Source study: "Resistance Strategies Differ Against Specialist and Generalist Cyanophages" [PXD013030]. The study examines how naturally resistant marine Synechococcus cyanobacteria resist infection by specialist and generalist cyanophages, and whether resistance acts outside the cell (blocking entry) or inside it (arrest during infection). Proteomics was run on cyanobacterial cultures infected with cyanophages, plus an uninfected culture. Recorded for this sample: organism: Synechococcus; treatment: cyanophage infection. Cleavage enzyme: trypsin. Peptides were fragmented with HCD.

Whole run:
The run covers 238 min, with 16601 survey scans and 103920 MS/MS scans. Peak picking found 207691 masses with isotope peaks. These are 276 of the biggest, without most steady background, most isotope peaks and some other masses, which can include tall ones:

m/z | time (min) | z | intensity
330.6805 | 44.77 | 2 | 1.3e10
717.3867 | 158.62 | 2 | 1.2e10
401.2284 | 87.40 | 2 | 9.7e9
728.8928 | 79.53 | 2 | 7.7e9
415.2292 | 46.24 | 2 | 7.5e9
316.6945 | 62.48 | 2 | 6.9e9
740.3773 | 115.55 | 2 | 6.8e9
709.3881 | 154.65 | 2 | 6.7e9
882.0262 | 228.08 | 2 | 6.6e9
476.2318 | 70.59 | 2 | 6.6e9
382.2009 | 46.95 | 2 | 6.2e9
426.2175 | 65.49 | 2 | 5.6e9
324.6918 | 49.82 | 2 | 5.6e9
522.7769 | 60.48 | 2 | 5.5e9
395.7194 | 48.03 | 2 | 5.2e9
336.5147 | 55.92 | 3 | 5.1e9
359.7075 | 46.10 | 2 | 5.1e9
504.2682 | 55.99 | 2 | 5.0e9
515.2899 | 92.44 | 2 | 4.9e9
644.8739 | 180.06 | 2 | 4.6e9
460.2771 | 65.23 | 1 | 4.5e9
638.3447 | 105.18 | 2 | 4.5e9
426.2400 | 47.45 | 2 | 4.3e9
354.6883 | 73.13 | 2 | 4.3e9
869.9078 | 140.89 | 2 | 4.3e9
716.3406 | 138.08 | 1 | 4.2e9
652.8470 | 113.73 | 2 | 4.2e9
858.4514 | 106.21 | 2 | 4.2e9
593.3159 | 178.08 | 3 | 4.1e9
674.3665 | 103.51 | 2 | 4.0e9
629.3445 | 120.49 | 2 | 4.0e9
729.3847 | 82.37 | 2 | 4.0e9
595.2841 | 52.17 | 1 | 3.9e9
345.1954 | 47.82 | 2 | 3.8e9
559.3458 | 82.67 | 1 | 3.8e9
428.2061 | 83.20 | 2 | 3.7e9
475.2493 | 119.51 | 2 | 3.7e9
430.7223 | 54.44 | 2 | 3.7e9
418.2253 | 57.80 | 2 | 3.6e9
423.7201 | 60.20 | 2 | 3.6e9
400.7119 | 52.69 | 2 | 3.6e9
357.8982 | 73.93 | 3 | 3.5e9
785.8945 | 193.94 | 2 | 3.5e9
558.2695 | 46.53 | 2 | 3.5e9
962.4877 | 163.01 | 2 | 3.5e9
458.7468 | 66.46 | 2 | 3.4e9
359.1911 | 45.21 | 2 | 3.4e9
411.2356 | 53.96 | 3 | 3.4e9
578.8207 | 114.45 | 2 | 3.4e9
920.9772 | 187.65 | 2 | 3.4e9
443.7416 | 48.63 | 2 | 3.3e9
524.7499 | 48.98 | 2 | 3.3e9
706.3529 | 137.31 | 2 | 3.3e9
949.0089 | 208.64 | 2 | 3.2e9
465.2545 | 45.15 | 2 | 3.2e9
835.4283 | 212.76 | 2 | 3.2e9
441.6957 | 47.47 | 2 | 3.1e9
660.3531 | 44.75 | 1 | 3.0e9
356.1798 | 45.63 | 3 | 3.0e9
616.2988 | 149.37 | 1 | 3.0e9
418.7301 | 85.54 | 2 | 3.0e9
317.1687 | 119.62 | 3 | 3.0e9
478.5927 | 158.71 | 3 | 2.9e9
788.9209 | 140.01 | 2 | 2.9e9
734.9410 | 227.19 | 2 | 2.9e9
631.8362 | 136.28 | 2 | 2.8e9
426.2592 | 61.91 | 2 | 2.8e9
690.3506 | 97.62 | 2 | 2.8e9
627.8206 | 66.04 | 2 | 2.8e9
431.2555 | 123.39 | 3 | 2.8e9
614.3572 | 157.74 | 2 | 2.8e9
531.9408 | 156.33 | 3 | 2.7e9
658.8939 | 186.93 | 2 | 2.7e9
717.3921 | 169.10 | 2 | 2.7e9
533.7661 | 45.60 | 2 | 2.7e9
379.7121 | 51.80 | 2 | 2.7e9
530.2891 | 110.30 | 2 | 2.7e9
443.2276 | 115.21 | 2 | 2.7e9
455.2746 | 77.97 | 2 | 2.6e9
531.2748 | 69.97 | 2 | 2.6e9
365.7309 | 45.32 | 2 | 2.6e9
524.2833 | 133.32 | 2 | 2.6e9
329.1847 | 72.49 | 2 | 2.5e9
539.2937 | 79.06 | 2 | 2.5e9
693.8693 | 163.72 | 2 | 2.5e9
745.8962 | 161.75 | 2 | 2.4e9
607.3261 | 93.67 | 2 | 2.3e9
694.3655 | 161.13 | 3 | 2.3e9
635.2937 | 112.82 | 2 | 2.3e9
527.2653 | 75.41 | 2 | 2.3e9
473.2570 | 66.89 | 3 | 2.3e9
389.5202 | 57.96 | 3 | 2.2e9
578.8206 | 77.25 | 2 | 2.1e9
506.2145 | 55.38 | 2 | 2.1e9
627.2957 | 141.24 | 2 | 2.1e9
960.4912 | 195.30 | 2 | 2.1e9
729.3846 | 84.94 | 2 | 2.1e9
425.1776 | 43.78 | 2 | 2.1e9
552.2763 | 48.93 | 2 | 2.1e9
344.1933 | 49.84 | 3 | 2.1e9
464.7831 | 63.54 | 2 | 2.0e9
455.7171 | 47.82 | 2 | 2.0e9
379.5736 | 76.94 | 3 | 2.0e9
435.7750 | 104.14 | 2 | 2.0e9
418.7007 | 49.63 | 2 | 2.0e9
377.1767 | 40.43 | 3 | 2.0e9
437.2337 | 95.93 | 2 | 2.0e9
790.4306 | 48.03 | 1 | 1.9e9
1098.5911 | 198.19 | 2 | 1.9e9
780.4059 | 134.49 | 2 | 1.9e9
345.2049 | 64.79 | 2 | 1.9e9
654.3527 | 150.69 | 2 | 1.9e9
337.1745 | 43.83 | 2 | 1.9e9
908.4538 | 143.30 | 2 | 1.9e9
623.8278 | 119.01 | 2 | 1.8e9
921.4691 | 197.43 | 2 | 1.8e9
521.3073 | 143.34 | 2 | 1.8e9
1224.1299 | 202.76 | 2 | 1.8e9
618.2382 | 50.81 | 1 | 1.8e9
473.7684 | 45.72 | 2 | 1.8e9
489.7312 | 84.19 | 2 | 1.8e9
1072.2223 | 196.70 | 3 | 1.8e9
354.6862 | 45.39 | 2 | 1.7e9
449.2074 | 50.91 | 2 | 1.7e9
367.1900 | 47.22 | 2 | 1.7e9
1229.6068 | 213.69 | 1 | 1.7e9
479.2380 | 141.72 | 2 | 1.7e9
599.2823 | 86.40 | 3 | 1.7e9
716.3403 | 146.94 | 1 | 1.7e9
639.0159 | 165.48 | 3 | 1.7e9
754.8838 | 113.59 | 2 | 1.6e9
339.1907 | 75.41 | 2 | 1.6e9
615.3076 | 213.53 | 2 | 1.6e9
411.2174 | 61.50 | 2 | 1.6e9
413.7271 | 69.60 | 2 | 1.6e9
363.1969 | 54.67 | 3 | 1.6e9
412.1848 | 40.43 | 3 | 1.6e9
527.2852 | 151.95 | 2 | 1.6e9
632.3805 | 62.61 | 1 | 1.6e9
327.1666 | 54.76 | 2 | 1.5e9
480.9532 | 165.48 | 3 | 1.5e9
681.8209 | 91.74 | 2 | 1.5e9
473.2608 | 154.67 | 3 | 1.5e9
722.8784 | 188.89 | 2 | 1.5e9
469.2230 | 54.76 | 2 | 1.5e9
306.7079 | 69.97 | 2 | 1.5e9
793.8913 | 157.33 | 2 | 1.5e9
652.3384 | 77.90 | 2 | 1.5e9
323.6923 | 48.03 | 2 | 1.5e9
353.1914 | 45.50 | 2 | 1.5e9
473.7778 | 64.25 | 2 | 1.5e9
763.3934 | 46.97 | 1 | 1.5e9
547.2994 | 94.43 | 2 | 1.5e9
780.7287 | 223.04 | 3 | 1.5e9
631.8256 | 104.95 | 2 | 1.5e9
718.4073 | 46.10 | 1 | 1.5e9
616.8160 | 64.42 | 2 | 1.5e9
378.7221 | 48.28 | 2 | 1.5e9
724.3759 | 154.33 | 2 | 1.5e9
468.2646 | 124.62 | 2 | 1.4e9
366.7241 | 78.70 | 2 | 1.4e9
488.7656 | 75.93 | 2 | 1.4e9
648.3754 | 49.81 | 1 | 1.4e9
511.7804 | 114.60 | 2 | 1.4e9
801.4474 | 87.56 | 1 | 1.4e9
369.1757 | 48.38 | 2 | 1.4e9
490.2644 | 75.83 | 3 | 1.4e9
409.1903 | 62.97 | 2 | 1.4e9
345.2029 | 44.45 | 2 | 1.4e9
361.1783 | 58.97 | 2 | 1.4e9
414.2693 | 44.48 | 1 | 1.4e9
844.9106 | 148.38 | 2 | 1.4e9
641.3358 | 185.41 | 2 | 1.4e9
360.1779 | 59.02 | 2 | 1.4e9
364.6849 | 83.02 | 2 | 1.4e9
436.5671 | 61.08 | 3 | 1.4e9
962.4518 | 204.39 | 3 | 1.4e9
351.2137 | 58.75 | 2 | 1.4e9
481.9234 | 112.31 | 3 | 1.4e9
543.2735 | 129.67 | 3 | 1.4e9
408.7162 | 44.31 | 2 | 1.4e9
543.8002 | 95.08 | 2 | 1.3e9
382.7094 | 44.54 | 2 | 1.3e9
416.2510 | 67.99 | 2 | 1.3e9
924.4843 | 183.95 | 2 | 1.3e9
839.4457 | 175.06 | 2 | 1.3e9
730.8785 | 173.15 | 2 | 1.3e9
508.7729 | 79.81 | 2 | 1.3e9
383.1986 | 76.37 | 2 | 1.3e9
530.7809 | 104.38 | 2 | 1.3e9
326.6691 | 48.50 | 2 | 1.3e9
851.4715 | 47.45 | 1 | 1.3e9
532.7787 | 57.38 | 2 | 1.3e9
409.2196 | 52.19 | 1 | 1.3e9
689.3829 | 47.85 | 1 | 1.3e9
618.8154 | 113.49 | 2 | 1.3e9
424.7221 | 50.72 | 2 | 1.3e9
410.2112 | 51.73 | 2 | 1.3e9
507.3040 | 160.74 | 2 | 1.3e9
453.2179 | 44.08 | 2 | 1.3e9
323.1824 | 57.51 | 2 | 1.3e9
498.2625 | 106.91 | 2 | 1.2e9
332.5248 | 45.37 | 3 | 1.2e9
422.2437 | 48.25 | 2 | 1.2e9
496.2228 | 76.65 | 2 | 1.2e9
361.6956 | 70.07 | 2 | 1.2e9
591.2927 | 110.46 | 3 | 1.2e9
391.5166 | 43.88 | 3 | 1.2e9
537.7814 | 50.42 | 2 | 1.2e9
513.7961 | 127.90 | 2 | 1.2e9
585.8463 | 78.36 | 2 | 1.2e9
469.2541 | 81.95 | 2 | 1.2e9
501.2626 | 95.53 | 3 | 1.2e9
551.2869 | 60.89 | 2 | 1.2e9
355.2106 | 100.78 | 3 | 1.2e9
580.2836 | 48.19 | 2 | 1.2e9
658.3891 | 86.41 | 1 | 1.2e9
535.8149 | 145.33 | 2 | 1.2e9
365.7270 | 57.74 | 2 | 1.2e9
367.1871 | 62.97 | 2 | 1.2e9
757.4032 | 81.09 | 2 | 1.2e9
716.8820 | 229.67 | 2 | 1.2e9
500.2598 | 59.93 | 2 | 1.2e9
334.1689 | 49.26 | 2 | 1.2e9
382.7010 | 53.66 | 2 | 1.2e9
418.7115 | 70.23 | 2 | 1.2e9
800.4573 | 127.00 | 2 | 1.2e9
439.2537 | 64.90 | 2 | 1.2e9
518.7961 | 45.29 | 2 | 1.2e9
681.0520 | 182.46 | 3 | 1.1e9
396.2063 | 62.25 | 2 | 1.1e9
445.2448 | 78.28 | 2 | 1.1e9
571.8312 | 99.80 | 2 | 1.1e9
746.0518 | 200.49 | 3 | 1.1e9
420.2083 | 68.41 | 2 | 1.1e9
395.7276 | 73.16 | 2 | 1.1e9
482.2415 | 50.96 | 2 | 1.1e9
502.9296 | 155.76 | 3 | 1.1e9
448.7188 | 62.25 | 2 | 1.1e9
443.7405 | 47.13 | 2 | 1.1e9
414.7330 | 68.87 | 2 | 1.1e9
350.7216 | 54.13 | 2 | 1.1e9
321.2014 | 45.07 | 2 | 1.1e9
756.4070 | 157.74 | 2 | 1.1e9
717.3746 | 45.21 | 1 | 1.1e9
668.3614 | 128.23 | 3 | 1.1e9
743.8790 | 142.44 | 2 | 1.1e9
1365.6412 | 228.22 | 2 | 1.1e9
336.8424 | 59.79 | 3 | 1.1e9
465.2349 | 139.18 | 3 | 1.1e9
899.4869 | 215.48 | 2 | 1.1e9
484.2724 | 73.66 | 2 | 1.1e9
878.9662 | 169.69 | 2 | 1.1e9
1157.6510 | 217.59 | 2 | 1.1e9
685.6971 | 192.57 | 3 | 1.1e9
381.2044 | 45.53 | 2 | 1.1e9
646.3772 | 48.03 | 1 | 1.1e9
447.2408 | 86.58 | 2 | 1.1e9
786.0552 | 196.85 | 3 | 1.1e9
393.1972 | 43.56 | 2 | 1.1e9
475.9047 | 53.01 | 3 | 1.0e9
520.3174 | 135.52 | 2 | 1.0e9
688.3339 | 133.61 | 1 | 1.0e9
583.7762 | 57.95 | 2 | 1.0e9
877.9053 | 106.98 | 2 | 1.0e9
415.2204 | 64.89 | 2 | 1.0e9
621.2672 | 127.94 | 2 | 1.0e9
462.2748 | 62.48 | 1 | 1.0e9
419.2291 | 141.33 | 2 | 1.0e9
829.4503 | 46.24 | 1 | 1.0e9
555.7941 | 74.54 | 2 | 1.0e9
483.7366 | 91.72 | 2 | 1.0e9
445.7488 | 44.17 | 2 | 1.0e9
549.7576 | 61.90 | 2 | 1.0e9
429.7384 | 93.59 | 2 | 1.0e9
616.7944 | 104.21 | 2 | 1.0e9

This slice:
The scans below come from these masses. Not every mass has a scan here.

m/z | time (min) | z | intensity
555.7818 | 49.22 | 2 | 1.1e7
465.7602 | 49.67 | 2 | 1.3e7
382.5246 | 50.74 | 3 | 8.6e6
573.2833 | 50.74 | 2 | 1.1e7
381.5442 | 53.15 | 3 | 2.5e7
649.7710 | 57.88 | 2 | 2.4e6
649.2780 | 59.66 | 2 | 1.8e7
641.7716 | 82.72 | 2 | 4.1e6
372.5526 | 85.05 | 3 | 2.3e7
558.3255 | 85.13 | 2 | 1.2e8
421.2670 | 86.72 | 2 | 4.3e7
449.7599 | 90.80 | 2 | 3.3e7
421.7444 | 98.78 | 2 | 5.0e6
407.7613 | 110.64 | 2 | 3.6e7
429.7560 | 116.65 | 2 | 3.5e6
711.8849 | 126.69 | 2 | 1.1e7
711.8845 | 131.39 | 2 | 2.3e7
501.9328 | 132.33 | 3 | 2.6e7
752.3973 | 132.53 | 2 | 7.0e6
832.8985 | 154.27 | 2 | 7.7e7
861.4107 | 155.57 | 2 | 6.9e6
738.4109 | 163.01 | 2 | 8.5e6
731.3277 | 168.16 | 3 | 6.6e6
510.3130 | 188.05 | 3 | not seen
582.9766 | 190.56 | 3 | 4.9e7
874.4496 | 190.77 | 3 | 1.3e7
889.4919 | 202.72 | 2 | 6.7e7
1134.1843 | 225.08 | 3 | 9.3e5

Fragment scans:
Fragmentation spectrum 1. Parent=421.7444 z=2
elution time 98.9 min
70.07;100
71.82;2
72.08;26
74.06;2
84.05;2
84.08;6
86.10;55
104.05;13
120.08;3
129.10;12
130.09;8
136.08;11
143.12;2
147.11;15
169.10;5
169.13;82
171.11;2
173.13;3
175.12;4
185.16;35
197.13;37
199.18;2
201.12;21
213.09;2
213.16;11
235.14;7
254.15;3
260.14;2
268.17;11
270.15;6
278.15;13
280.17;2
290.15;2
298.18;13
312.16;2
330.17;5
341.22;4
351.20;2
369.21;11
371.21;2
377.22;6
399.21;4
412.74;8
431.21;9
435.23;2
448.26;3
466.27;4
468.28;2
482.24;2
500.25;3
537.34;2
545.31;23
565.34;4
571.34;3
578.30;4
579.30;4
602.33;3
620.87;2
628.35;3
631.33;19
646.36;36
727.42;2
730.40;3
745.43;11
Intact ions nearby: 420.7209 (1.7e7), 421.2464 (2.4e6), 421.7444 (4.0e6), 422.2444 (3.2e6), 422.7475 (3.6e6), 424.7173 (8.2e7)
Explained peaks:
147.11: y1 +K
278.15: y2 +M
377.22: y3 +V
448.26: y4 +A
545.31: y5 +P
646.36: y6 +T
745.43: y7 +V
197.13: b2 +PV
298.18: b3 +T
466.27: b5 +PA
565.34: b6 +V
129.10: y1-H2O
130.09: y1-NH3
260.14: y2-H2O
628.35: y6-H2O
727.42: y7-H2O
280.17: b3-H2O
169.13: a2
537.34: a6
412.74: parent-H2O^2
143.12: internal AV-CO
169.10: internal PA
171.11: internal AV
173.13: internal VT-CO
201.12: internal VT
268.17: internal PAV
270.15: internal TPA
369.21: internal VTPA
399.21: internal PAVM
70.07: Imm-P
72.08: Imm-V
74.06: Imm-T
84.08: Imm-K-NH3
104.05: Imm-M
Candidates, best first:
* PVTPAVMK (confident)

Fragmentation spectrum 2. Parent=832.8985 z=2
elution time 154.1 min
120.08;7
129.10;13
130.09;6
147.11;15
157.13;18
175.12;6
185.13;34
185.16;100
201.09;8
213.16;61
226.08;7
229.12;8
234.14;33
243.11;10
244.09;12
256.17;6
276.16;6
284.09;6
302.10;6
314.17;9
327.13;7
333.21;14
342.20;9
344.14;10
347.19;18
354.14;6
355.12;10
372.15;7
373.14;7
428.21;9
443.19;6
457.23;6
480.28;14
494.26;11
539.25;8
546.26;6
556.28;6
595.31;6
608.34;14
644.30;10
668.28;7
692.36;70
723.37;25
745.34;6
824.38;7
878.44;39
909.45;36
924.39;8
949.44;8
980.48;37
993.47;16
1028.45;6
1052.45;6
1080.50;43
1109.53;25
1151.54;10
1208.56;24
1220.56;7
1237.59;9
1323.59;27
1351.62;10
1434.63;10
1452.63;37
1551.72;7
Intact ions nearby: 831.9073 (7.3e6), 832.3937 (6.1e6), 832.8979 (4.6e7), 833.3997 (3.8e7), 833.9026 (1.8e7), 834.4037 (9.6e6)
Explained peaks:
147.11: y1 +K
234.14: y2 +S
333.21: y3 +V
480.28: y4 +F
608.34: y5 +Q
723.37: y6 +D
909.45: y7 +W
980.48: y8 +A
1109.53: y9 +E
1237.59: y10 +Q
1351.62: y11 +N
1551.72: y13 +AE
185.13: b2 +IA
314.17: b3 +E
428.21: b4 +N
556.28: b5 +Q
129.10: y1-H2O
130.09: y1-NH3
546.26: y9-H2O^2
1220.56: y10-NH3
668.28: b6-NH3
157.13: a2
824.38: parent-NH3^2
354.14: internal ENQ-H2O
372.15: internal ENQ
443.19: internal AENQ
120.08: Imm-F
Candidates, best first:
* IAENQEAWDQFVSK (confident)

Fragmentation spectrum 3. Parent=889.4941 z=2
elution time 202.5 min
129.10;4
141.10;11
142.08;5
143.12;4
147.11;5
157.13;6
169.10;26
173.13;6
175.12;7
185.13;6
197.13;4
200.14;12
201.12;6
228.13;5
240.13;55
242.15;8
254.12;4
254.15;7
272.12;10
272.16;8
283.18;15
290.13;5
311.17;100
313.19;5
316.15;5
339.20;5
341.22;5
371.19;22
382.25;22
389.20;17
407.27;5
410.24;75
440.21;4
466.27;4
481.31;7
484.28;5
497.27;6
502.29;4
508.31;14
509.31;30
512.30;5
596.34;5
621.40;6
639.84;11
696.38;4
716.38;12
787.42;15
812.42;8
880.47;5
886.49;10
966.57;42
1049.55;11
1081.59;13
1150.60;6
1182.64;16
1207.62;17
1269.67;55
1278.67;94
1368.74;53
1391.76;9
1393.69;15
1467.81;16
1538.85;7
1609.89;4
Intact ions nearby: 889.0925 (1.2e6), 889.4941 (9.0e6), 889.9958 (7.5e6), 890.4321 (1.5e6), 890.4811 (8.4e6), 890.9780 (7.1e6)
Explained peaks:
147.11: y1 +K
407.27: y3 +FL
508.31: y4 +T
621.40: y5 +I
966.57: y8 +PTF
1081.59: y9 +D
1182.64: y10 +T
1269.67: y11 +S
1368.74: y12 +V
1467.81: y13 +V
1538.85: y14 +A
1609.89: y15 +A
169.10: b2 +PA
240.13: b3 +A
311.17: b4 +A
410.24: b5 +V
509.31: b6 +V
596.34: b7 +S
812.42: b9 +TD
129.10: y1-H2O
141.10: a2
283.18: a4
382.25: a5
481.31: a6
242.15: internal AAV
313.19: internal AAAV
341.22: internal AAVV
Candidates, best first:
* PAAAVVSTDPTFITFLK (confident)

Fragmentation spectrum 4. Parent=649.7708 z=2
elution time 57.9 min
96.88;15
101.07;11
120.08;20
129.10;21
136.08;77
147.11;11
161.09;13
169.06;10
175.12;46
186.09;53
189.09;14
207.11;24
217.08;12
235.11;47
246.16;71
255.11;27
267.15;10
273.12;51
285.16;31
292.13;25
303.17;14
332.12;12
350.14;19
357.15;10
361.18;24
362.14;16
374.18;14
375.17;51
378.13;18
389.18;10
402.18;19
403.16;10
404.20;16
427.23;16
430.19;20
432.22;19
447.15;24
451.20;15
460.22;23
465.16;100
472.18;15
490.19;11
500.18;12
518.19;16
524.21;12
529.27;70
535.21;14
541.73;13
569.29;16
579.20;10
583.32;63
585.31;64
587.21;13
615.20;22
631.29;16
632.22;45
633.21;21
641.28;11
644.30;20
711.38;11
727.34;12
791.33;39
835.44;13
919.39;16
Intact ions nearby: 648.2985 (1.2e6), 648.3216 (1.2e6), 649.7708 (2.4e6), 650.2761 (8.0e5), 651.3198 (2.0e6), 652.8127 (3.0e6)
Explained peaks:
175.12: y1 +R
246.16: y2 +A
361.18: y3 +N[Deamidated]
432.22: y4 +A
529.27: y5 +P
644.30: y6 +D
791.33: y7 +M[Oxidation]
919.39: y8 +Q
541.73: y9^2 +Y
217.08: b2 +DT
727.34: y7-CH4SO
451.20: y8-H2O^2
362.14: b3-H2O
490.19: b4-H2O
189.09: a2
101.07: Imm-Q
136.08: Imm-Y
Candidates, best first:
* DTYQM[Oxidation]DPAN[Deamidated]AR (confident)

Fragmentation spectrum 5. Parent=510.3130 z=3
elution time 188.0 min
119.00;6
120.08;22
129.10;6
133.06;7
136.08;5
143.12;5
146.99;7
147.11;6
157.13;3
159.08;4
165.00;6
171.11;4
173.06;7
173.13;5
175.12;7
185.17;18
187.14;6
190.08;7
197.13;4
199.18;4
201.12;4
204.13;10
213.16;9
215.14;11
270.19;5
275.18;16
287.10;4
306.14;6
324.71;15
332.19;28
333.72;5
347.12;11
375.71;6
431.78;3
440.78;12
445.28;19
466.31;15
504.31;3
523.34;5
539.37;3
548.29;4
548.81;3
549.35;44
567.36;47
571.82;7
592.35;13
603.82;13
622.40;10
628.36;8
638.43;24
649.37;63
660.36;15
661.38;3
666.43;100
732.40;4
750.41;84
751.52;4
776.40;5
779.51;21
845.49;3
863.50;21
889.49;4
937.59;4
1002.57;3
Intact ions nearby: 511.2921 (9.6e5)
Explained peaks:
147.11: y1 +K
204.13: y2 +G
332.19: y4 +GA
445.28: y5 +L
592.35: y6 +F
649.37: y7 +G
750.41: y8 +T
375.71: y8^2
863.50: y9 +I
270.19: b2 +RL
466.31: b4 +PV
567.36: b5 +T
666.43: b6 +V
333.72: b6^2
779.51: b7 +I
440.78: b8^2 +T
937.59: b9 +G
129.10: y1-H2O
732.40: y8-H2O
845.49: y9-H2O
175.12: b3-H2O^2
549.35: b5-H2O
324.71: b6-H2O^2
431.78: b8-H2O^2
539.37: a5
638.43: a6
751.52: a7
504.31: parent-H2O^3
143.12: internal LG-CO
159.08: internal TG
171.11: internal LG
173.13: internal VT-CO
185.17: internal VI-CO
187.14: internal IT-CO
197.13: internal PV
201.12: internal VT
213.16: internal VI
215.14: internal IT
306.14: internal TGF
120.08: Imm-F
Candidates, best first:
* RLPVTVITGFLGAGK (confident)

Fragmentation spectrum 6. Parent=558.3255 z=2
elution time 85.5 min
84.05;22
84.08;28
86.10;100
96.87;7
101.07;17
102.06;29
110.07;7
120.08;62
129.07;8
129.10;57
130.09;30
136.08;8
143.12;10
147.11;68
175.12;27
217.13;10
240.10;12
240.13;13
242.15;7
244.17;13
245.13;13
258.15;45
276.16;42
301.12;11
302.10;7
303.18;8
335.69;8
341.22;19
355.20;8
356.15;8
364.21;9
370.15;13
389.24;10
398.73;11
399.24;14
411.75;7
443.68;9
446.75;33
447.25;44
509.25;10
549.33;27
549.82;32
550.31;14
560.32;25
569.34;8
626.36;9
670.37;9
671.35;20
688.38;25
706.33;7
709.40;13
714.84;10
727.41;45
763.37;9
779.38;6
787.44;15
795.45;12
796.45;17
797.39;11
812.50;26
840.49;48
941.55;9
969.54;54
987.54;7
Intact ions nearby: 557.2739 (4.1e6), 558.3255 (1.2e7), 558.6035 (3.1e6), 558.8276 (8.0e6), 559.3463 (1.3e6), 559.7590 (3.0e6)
Explained peaks:
147.11: y1 +K
276.16: y2 +E
389.24: y3 +I
399.24: b3 +RIE
569.34: b5 +GL
626.36: b6 +G
727.41: b7 +T
364.21: b7^2
840.49: b8 +I
969.54: b9 +E
129.10: y1-H2O
130.09: y1-NH3
258.15: y2-H2O
709.40: b7-H2O
355.20: b7-H2O^2
411.75: b8-H2O^2
812.50: a8
941.55: a9
549.82: parent-NH3^2
84.05: Imm-E-H2O
84.08: Imm-K-NH3
86.10: Imm-L/I
102.06: Imm-E
Candidates, best first:
* RIEGLGTIEK (confident)

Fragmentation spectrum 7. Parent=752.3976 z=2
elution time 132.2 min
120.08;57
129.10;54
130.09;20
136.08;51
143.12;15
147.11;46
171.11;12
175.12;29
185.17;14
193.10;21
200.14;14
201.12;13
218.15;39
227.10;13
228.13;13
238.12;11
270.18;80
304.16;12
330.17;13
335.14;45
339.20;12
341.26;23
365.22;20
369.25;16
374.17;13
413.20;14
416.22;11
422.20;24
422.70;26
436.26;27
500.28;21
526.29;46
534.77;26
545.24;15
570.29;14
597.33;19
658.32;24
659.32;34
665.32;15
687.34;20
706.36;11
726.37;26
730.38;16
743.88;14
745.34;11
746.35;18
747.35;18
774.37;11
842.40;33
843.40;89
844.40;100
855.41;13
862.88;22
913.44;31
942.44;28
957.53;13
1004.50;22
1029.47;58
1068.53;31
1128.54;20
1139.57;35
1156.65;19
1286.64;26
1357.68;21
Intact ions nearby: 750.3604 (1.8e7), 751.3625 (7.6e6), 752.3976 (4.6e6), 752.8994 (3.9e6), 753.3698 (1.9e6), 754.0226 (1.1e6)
Explained peaks:
147.11: y1 +K
218.15: y2 +A
365.22: y3 +F
436.26: y4 +A
665.32: y6 +ND
1004.50: y9 +PEL
500.28: b4
726.37: b6 +PE
1068.53: b9 +LND
534.77: b9^2
1139.57: b10 +A
570.29: b10^2
1286.64: b11 +F
1357.68: b12 +A
129.10: y1-H2O
130.09: y1-NH3
200.14: y2-H2O
201.12: y2-NH3
743.88: parent-NH3^2
120.08: Imm-F
Candidates, best first:
* TRELPELNDAFAK (confident)

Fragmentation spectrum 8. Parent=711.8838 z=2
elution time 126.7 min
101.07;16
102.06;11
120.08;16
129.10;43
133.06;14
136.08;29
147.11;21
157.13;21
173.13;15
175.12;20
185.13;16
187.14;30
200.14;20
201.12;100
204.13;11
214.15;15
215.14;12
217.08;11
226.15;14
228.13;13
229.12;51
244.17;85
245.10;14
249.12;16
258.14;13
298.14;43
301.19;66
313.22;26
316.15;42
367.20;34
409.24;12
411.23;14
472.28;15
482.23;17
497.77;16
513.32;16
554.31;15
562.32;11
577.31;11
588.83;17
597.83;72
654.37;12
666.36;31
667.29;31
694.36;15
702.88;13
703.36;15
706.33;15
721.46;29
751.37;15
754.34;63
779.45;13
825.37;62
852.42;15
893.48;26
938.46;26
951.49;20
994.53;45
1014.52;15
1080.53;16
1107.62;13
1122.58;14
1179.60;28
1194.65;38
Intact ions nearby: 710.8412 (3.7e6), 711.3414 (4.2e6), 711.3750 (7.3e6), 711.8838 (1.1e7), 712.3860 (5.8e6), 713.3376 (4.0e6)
Explained peaks:
147.11: y1 +K
244.17: y2 +P
472.28: y4 +EV
666.36: y5 +H[Carbamidomethyl]
779.45: y6 +I
893.48: y7 +N
994.53: y8 +T
497.77: y8^2
1107.62: y9 +L
554.31: y9^2
1194.65: y10 +S
597.83: y10^2
654.37: y11^2 +L
229.12: b2 +DL
316.15: b3 +S
951.49: b8
1080.53: b9 +E
1179.60: b10 +V
129.10: y1-H2O
226.15: y2-H2O
588.83: y10-H2O^2
298.14: b3-H2O
411.23: b4-H2O
201.12: a2
702.88: parent-H2O^2
703.36: parent-NH3^2
187.14: internal LT-CO
200.14: internal NI-CO
215.14: internal LT
228.13: internal NI
102.06: Imm-E
Candidates, best first:
* DLSLTNIH[Carbamidomethyl]EVPK (likely)

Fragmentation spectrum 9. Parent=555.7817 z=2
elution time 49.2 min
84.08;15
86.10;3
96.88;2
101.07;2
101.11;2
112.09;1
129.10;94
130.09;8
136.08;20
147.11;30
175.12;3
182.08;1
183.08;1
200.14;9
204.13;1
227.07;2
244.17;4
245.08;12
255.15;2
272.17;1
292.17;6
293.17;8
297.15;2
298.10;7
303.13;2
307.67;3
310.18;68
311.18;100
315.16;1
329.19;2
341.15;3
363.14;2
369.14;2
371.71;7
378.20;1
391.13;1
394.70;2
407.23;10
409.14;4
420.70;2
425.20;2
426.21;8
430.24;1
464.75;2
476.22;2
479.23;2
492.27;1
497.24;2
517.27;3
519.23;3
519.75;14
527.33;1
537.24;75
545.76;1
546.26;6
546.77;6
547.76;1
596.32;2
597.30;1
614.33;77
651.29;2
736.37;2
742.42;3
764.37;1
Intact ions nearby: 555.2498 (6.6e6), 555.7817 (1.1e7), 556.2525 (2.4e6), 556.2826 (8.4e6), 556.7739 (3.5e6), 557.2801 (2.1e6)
Explained peaks:
175.12: y1 +R
272.17: y2 +P
329.19: y3 +G
430.24: y4 +T
517.27: y5 +S
614.33: y6 +P
307.67: y6^2
742.42: y7 +K
371.71: y7^2
407.23: y8^2 +A
464.75: y9^2 +D
183.08: b2 +[Gln->pyro-Glu]-QA
298.10: b3 +D
369.14: b4 +A
497.24: b5 +K
255.15: y2-NH3
596.32: y6-H2O
597.30: y6-NH3
479.23: b5-H2O
341.15: a4
315.16: internal DAK
84.08: Imm-K-NH3
101.07: Imm-Q
101.11: Imm-K
112.09: Imm-R-NH3
Candidates, best first:
* [Gln->pyro-Glu]-QADAKPSTGPR (confident)

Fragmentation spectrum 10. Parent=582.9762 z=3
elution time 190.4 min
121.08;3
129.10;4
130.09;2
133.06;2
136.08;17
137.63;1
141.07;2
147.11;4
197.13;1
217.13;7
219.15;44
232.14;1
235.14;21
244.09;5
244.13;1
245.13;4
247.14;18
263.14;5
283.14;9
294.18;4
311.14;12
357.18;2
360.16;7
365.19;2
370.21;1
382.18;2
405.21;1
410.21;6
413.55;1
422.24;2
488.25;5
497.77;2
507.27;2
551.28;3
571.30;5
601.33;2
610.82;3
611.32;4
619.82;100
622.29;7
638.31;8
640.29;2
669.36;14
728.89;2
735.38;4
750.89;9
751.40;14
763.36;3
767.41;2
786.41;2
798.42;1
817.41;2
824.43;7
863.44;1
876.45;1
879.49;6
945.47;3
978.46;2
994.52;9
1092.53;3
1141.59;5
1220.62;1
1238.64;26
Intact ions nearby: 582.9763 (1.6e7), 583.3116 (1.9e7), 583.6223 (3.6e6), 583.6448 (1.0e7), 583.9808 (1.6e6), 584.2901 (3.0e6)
Explained peaks:
147.11: y1 +K
294.18: y2 +F
422.24: y3 +Q
551.28: y4 +E
638.31: y5 +S
751.40: y6 +L
879.49: y7 +K
994.52: y8 +D
497.77: y8^2
1141.59: y9 +F
571.30: y9^2
1238.64: y10 +P
619.82: y10^2
669.36: y11^2 +V
750.89: y12^2 +Y
824.43: y13^2 +F
247.14: b2 +VF
410.21: b3 +Y
129.10: y1-H2O
130.09: y1-NH3
405.21: y3-NH3
610.82: y10-H2O^2
611.32: y10-NH3^2
219.15: a2
197.13: internal VP
217.13: internal PF-CO
235.14: internal YV-CO
244.13: internal DK
245.13: internal PF
263.14: internal YV
283.14: internal FY-CO
311.14: internal FY
360.16: internal PFD
488.25: internal PFDK
601.33: internal PFDKL
136.08: Imm-Y
Candidates, best first:
* VFYVPFDKLSEQFK (confident)
Likely co-fragmented peptide: DQIATEIDQIDQFGR (3+, m/z 583.62): y2 232.14, b2 244.09, b3 357.18, y4 507.27, y5 622.29, y6 735.38, y8 978.46

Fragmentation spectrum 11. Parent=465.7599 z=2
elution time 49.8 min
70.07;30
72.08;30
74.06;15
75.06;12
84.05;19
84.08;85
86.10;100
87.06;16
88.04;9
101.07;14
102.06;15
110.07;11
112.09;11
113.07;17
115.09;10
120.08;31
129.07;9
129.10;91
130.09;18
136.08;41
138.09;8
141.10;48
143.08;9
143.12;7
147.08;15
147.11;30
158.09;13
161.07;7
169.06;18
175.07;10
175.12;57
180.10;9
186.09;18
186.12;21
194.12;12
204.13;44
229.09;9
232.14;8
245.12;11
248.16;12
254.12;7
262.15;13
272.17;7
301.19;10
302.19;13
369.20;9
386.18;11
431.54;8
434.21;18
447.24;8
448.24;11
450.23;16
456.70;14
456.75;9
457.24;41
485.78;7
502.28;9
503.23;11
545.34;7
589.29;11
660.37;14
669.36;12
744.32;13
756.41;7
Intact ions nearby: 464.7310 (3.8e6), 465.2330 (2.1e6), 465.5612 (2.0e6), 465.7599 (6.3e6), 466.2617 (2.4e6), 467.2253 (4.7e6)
Explained peaks:
175.12: y1 +R
262.15: y2 +S
545.34: y5 +VAL
660.37: y6 +D
386.18: b3 +NRD
669.36: b6 +VAL
756.41: b7 +S
158.09: y1-NH3
245.12: y2-NH3
254.12: b2-NH3
87.06: a1
456.75: parent-H2O^2
457.24: parent-NH3^2
72.08: Imm-V
86.10: Imm-L/I
88.04: Imm-D
112.09: Imm-R-NH3
Candidates, best first:
* NRDVALSR (probable)

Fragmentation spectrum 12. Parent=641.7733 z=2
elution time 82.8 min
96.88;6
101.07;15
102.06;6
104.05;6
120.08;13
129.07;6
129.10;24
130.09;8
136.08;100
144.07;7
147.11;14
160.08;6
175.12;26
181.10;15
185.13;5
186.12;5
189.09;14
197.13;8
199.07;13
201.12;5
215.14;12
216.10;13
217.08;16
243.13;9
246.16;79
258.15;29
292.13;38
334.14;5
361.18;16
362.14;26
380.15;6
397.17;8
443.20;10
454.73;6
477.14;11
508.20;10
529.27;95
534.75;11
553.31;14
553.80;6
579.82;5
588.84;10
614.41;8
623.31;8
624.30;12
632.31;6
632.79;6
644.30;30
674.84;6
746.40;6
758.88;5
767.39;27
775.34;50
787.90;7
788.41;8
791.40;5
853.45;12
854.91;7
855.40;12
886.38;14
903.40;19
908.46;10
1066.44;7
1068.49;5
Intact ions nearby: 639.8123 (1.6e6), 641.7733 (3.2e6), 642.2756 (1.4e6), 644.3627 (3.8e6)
Compared with scan 4, the neutral mass is about 16.00 Da lighter. The peaks in common include scan 4's b2, y1, y2, y3, y5 and y6. Shifted by that mass: scan 4's y7 to 775.34, y8 to 903.40.
Explained peaks:
175.12: y1 +R
246.16: y2 +A
361.18: y3 +N[Deamidated]
529.27: y5 +PA
644.30: y6 +D
775.34: y7 +M
903.40: y8 +Q
217.08: b2 +DT
380.15: b3 +Y
508.20: b4 +Q
886.38: y8-NH3
443.20: y8-H2O^2
199.07: b2-H2O
362.14: b3-H2O
189.09: a2
292.13: internal YQ
101.07: Imm-Q
104.05: Imm-M
136.08: Imm-Y
Candidates, best first:
* DTYQMDPAN[Deamidated]AR (confident)

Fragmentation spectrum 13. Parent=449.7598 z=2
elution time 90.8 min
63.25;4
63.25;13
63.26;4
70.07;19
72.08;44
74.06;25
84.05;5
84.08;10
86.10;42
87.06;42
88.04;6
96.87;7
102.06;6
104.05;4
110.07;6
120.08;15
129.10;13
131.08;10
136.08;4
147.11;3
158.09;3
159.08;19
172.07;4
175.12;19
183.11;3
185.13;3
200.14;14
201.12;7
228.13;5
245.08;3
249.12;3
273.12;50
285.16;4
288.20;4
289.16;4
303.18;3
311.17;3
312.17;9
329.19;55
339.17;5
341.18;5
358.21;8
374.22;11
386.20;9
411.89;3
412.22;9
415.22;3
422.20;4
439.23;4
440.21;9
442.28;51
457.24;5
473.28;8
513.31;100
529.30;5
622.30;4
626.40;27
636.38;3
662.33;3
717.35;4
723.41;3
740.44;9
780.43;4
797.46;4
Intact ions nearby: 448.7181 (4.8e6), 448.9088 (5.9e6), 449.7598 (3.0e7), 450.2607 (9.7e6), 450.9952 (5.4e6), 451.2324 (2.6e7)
Explained peaks:
175.12: y1 +R
329.19: y3 +PG
442.28: y4 +L
513.31: y5 +A
626.40: y6 +L
740.44: y7 +N
797.46: y8 +G
159.08: b2 +TG
273.12: b3 +N
386.20: b4 +L
457.24: b5 +A
158.09: y1-NH3
312.17: y3-NH3
723.41: y7-NH3
780.43: y8-NH3
439.23: b5-H2O
440.21: b5-NH3
74.06: a1
131.08: a2
358.21: a4
172.07: internal GN
185.13: internal LA
200.14: internal NL-CO
228.13: internal NL
285.16: internal GNL
70.07: Imm-P
86.10: Imm-L/I
87.06: Imm-N
Candidates, best first:
* TGNLALPGR (confident)

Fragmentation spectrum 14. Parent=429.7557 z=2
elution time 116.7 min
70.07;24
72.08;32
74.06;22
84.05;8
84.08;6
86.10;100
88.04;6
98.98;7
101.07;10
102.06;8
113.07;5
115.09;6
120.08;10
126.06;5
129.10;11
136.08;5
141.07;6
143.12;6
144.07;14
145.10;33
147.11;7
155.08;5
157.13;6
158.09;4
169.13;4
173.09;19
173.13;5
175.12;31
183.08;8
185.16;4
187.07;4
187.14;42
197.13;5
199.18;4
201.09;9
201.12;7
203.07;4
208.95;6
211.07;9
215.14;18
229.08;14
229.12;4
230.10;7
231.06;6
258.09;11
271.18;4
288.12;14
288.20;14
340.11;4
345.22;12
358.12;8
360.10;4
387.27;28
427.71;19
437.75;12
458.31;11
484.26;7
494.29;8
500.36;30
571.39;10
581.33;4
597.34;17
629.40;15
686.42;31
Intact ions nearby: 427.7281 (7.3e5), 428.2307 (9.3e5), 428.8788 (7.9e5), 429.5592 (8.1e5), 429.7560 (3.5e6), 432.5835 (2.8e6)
Explained peaks:
175.12: y1 +R
288.20: y2 +L
345.22: y3 +G
458.31: y4 +I
571.39: y5 +L
686.42: y6 +D
173.09: b2 +TA
288.12: b3 +D
158.09: y1-NH3
271.18: y2-NH3
155.08: b2-H2O
74.06: a1
145.10: a2
86.10: Imm-L/I
88.04: Imm-D
Candidates, best first:
* TADLIGLR (confident)

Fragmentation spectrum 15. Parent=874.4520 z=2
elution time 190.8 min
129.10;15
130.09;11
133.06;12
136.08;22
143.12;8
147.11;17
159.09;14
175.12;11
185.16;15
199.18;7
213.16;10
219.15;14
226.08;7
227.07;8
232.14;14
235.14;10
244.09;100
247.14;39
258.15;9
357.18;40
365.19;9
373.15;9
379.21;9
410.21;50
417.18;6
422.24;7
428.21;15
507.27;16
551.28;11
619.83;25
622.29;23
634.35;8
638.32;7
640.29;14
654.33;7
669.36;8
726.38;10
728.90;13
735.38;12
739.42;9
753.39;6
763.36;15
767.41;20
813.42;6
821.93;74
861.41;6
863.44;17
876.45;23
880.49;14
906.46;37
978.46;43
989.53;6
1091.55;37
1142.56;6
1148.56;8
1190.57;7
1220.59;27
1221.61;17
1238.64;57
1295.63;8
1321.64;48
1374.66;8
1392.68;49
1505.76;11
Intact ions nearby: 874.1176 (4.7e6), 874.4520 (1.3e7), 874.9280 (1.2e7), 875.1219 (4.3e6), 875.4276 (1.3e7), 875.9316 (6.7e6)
Explained peaks:
147.11: y1 +K
422.24: y3 +QF
551.28: y4 +E
638.32: y5 +S
1238.64: y10
619.83: y10^2
669.36: y11^2 +V
247.14: b2 +VF
410.21: b3 +Y
129.10: y1-H2O
130.09: y1-NH3
1221.61: y10-NH3
219.15: a2
136.08: Imm-Y
Candidates, best first:
* VFYVPFDKLSEQFK isolated at M+1 (probable)

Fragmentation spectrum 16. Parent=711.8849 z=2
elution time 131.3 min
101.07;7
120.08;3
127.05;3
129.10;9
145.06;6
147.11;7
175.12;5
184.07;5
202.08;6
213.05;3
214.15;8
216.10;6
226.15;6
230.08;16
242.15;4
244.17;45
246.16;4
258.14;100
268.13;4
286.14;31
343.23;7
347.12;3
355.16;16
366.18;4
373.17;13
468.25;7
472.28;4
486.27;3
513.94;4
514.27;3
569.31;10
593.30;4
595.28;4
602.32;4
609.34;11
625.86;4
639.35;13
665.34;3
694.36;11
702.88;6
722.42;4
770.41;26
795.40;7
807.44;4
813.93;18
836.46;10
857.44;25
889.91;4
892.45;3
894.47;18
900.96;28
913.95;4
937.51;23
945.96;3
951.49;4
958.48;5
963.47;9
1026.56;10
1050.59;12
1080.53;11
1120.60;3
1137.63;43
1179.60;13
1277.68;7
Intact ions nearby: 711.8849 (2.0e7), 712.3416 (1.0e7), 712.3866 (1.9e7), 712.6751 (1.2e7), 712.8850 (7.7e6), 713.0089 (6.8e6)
Explained peaks:
147.11: y1 +K
244.17: y2 +P
343.23: y3 +V
472.28: y4 +E
609.34: y5 +H
722.42: y6 +I
836.46: y7 +N
937.51: y8 +T
1050.59: y9 +L
1137.63: y10 +S
569.31: y10^2
625.86: y11^2 +L
286.14: b2 +D[Carbamidomethyl]L
373.17: b3 +S
951.49: b8
1080.53: b9 +E
1179.60: b10 +V
129.10: y1-H2O
226.15: y2-H2O
1120.60: y10-NH3
268.13: b2-H2O
355.16: b3-H2O
468.25: b4-H2O
145.06: a1
258.14: a2
702.88: parent-H2O^2
216.10: internal TN
366.18: internal HEV
Candidates, best first:
* D[Carbamidomethyl]LSLTNIHEVPK (possible)
* [Carbamidomethyl]-DLSLTNIHEVPK (possible)
The fragments leave the site open.

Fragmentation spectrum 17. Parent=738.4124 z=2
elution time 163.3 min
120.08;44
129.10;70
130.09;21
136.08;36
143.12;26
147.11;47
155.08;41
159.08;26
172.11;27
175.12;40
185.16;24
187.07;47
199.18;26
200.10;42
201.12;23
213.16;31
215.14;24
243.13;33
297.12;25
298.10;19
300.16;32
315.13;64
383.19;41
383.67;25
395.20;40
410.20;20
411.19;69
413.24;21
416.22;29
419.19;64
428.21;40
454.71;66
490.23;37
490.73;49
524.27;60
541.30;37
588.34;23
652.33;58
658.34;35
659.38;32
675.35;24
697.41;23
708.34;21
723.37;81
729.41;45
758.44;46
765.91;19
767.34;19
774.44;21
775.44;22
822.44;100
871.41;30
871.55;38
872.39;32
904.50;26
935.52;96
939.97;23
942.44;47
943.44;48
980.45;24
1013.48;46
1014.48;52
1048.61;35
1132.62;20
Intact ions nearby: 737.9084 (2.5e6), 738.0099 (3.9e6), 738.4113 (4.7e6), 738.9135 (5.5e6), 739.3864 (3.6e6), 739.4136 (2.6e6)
Explained peaks:
147.11: y1 +K
395.20: y3 +TM[Oxidation]
652.33: y6 +GTV
723.37: y7 +A
822.44: y8 +V
935.52: y9 +I
1048.61: y10 +L
200.10: b2 +QA
315.13: b3 +D
428.21: b4 +L
541.30: b5 +L
129.10: y1-H2O
130.09: y1-NH3
588.34: y6-CH4SO
758.44: y8-CH4SO
297.12: b3-H2O
298.10: b3-NH3
410.20: b4-H2O
411.19: b4-NH3
524.27: b5-NH3
172.11: a2
729.41: parent-H2O^2
300.16: internal ADL
413.24: internal ADLL
Candidates, best first:
* QADLLIVAGTVTM[Oxidation]K (confident)

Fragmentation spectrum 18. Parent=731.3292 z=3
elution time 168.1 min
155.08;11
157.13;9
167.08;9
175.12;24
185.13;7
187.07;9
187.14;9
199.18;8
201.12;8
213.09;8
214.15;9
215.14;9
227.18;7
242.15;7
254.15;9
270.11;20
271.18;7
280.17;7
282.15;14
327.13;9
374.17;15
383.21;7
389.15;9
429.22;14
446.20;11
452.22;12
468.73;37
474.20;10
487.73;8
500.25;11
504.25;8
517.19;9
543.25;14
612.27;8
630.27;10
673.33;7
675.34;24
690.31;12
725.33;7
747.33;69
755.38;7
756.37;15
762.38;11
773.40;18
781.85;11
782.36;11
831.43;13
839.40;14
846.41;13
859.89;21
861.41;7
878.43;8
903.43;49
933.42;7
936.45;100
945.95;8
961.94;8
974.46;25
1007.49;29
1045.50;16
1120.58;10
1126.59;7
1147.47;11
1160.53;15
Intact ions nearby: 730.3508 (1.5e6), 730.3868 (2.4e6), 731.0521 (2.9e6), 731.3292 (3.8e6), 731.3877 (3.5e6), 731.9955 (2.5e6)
Explained peaks:
175.12: y1 +R
383.21: y3 +HA
543.25: y4 +C[Carbamidomethyl]
690.31: y5 +F
747.33: y6 +G
374.17: y6^2
846.41: y7 +V
903.43: y8 +G
452.22: y8^2
974.46: y9 +A
487.73: y9^2
1045.50: y10 +A
1160.53: y11 +D
781.85: y14^2 +EC[Carbamidomethyl]L
859.89: y16^2 +GV
933.42: y17^2 +F
961.94: y18^2 +G
155.08: b2 +GP
270.11: b3 +D
327.13: b4 +G
474.20: b5 +F
1147.47: b11
612.27: b7-H2O
446.20: a5
187.07: internal DA
213.09: internal PD
389.15: internal VEC[Carbamidomethyl]
Candidates, best first:
* GPDGFGVEC[Carbamidomethyl]LDAAGVGFC[Carbamidomethyl]HAR (confident)

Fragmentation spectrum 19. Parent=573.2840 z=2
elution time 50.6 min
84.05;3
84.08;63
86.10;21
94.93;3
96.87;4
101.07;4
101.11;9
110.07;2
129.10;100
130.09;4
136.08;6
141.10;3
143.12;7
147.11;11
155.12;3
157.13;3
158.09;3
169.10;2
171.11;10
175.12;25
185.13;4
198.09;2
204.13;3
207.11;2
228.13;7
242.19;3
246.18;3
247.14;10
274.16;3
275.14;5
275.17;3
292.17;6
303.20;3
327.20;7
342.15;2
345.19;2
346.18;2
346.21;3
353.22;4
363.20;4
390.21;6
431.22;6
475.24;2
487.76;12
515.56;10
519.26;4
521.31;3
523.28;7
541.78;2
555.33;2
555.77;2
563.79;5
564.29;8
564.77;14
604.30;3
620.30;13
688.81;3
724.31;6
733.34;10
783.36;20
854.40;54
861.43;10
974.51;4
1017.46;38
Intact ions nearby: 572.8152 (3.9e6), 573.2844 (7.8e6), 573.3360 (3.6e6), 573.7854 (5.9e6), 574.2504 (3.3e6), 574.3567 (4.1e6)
Explained peaks:
175.12: y1 +R
390.21: y3 +SQ
519.26: y4 +E
620.30: y5 +T
783.36: y6 +Y
854.40: y7 +A
1017.46: y8 +Y
292.17: b2 +KY
363.20: b3 +A
158.09: y1-NH3
274.16: b2-H2O
275.14: b2-NH3
345.19: b3-H2O
346.18: b3-NH3
101.11: a1
564.77: parent-NH3^2
84.05: Imm-E-H2O
84.08: Imm-K-NH3
101.07: Imm-Q
136.08: Imm-Y
Candidates, best first:
* KYAYTESQR (confident)

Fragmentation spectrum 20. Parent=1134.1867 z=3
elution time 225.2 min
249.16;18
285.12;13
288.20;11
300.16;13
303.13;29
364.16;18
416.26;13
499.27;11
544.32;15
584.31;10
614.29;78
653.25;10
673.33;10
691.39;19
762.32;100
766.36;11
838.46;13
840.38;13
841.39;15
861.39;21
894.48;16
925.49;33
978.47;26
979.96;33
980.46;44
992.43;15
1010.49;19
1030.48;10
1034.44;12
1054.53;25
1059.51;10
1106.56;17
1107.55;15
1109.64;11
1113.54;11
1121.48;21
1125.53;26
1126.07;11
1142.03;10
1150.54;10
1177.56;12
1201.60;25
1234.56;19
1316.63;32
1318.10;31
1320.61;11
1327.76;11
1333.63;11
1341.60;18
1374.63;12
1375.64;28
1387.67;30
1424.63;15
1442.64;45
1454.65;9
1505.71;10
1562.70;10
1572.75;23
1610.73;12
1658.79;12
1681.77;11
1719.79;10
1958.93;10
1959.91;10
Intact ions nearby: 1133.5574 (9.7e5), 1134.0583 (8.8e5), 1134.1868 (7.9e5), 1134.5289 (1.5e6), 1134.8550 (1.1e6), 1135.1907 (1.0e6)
Explained peaks:
288.20: y2 +IR
416.26: y3 +Q
544.32: y4 +Q
691.39: y5 +F
838.46: y6 +F
925.49: y7 +S
1054.53: y8 +E
1201.60: y9 +F
1316.63: y10 +D
1387.67: y11 +A
1572.75: y13 +GQ
1719.79: y14 +M[Oxidation]
979.96: y17^2 +PAA
1030.48: y18^2 +T
499.27: b5
614.29: b6 +D
1010.49: b10
1341.60: b13 +DSE
1442.64: b14 +T
1610.73: b16 +PA
1681.77: b17 +A
841.39: b17^2
1424.63: b14-H2O
300.16: internal EGL
980.46: y17^2 13C
Candidates, best first:
* DRGGLDPEGLDSETPAAM[Oxidation]GQADFESFFQQIR (confident)

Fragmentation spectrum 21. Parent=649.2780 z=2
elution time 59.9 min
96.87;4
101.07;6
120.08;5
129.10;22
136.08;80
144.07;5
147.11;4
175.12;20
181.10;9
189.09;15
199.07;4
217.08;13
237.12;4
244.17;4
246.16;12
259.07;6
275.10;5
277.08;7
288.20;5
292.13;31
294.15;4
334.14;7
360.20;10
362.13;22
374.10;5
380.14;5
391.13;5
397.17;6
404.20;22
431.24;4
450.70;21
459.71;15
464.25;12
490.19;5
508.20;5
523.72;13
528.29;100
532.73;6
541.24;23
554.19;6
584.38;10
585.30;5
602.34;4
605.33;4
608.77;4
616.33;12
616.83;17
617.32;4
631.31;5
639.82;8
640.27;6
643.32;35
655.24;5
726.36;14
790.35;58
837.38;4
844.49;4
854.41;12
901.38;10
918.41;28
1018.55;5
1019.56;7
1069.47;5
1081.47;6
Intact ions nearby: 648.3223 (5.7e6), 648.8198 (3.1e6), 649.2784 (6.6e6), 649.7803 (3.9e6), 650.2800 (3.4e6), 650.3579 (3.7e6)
Relative to scan 4, this peptide measures about 0.99 Da lighter. The peaks in common include scan 4's b2, y1 and y2. Shifted by that mass: that scan's y3 to 360.20, y4 to 431.24, y5 to 528.29, y6 to 643.32, y7 to 790.35.
Explained peaks:
175.12: y1 +R
246.16: y2 +A
360.20: y3 +N
431.24: y4 +A
528.29: y5 +P
643.32: y6 +D
790.35: y7 +M[Oxidation]
918.41: y8 +Q
459.71: y8^2
1081.47: y9 +Y
541.24: y9^2
217.08: b2 +DT
380.14: b3 +Y
508.20: b4 +Q
655.24: b5 +M[Oxidation]
726.36: y7-CH4SO
854.41: y8-CH4SO
901.38: y8-NH3
450.70: y8-H2O^2
532.73: y9-NH3^2
199.07: b2-H2O
362.13: b3-H2O
490.19: b4-H2O
189.09: a2
640.27: parent-H2O^2
292.13: internal YQ
391.13: internal QM[Oxidation]D
554.19: internal YQM[Oxidation]D
101.07: Imm-Q
136.08: Imm-Y
Candidates, best first:
* DTYQM[Oxidation]DPANAR (confident)

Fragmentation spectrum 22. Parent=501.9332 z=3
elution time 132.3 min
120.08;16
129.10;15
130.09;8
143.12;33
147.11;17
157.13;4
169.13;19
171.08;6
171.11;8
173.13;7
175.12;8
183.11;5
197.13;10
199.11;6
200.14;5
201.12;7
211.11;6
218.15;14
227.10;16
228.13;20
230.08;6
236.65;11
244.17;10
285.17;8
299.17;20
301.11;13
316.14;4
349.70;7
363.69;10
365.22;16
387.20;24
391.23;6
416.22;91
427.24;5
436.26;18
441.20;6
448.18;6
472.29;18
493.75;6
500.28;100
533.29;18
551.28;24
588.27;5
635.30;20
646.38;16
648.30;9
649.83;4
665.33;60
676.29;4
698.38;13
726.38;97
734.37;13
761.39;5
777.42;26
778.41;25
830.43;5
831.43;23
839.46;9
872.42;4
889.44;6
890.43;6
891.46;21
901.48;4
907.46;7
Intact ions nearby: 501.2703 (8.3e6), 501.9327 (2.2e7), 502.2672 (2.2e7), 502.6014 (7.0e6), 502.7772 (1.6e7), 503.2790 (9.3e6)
The same neutral mass as scan 7, at another charge and at about the same time. Recurring here: that scan's b4, b6, y1, y2, y3, y4 and y6.
Explained peaks:
147.11: y1 +K
218.15: y2 +A
365.22: y3 +F
183.11: y3^2
436.26: y4 +A
551.28: y5 +D
665.33: y6 +N
778.41: y7 +L
907.46: y8 +E
416.22: y11^3 +ELP
387.20: b3 +TRE
500.28: b4 +L
299.17: b5^2 +P
726.38: b6 +E
363.69: b6^2
839.46: b7 +L
129.10: y1-H2O
130.09: y1-NH3
200.14: y2-H2O
201.12: y2-NH3
648.30: y6-NH3
761.39: y7-NH3
889.44: y8-H2O
890.43: y8-NH3
493.75: y9-H2O^2
635.30: b11-NH3^2
472.29: a4
698.38: a6
199.11: internal PE-CO
227.10: internal PE
228.13: internal LN
230.08: internal ND
301.11: internal NDA
448.18: internal NDAF
120.08: Imm-F
Candidates, best first:
* TRELPELNDAFAK (confident)

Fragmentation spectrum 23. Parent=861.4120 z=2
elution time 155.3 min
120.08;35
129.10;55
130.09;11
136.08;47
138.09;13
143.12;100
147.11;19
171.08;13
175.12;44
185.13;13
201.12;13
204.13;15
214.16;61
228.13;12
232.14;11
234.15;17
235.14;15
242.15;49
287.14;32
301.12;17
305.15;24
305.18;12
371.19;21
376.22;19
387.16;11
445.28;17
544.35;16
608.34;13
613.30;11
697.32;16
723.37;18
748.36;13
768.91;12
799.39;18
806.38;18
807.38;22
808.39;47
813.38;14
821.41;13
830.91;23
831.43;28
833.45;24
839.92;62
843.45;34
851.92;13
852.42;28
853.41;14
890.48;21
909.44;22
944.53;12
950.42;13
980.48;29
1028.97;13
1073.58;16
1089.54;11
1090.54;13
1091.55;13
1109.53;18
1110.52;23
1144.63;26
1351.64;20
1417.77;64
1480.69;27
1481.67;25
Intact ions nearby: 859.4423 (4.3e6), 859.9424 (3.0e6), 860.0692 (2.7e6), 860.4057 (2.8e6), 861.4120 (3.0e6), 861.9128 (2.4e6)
Compared with scan 2, this peptide measures about 57.03 Da heavier. Shared peaks include that scan's y1, y2, y5, y6, y7, y8, y9 and y11. Shifted by that mass: that scan's b2 to 242.15, b3 to 371.19, b5 to 613.30.
Explained peaks:
147.11: y1 +K
234.15: y2 +S
608.34: y5 +QFV
723.37: y6 +D
909.44: y7 +W
980.48: y8 +A
1109.53: y9 +E
1351.64: y11 +NQ
1480.69: y12 +E
242.15: b2 +[Carbamidomethyl]-IA
371.19: b3 +E
613.30: b5 +NQ
813.38: b7 +EA
129.10: y1-H2O
130.09: y1-NH3
143.12: a1
214.16: a2
120.08: Imm-F
1110.52: y9 13C
Candidates, best first:
* [Carbamidomethyl]-IAENQEAWDQFVSK (likely)

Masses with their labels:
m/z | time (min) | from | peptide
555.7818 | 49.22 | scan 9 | [Gln->pyro-Glu]-QADAKPSTGPR
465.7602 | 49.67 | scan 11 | NRDVALSR
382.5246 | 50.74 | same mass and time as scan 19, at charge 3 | KYAYTESQR
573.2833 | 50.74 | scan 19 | KYAYTESQR
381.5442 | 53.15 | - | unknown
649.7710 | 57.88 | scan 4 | DTYQM[Oxidation]DPAN[Deamidated]AR
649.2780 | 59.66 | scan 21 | DTYQM[Oxidation]DPANAR
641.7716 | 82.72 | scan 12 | DTYQMDPAN[Deamidated]AR
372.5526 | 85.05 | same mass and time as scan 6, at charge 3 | RIEGLGTIEK
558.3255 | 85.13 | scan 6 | RIEGLGTIEK
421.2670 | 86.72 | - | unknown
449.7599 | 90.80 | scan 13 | TGNLALPGR
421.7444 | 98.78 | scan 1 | PVTPAVMK
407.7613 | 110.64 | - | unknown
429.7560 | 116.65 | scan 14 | TADLIGLR
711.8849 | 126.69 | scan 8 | DLSLTNIH[Carbamidomethyl]EVPK (uncertain)
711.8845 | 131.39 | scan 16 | D[Carbamidomethyl]LSLTNIHEVPK (site uncertain)
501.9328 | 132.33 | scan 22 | TRELPELNDAFAK
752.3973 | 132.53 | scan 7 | TRELPELNDAFAK
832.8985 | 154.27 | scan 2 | IAENQEAWDQFVSK
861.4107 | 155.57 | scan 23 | [Carbamidomethyl]-IAENQEAWDQFVSK (uncertain)
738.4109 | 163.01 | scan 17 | QADLLIVAGTVTM[Oxidation]K
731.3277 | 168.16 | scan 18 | GPDGFGVEC[Carbamidomethyl]LDAAGVGFC[Carbamidomethyl]HAR
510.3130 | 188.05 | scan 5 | RLPVTVITGFLGAGK
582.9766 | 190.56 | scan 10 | VFYVPFDKLSEQFK
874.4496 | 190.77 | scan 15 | VFYVPFDKLSEQFK isolated at M+1
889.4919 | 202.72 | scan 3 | PAAAVVSTDPTFITFLK
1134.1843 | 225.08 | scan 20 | DRGGLDPEGLDSETPAAM[Oxidation]GQADFESFFQQIR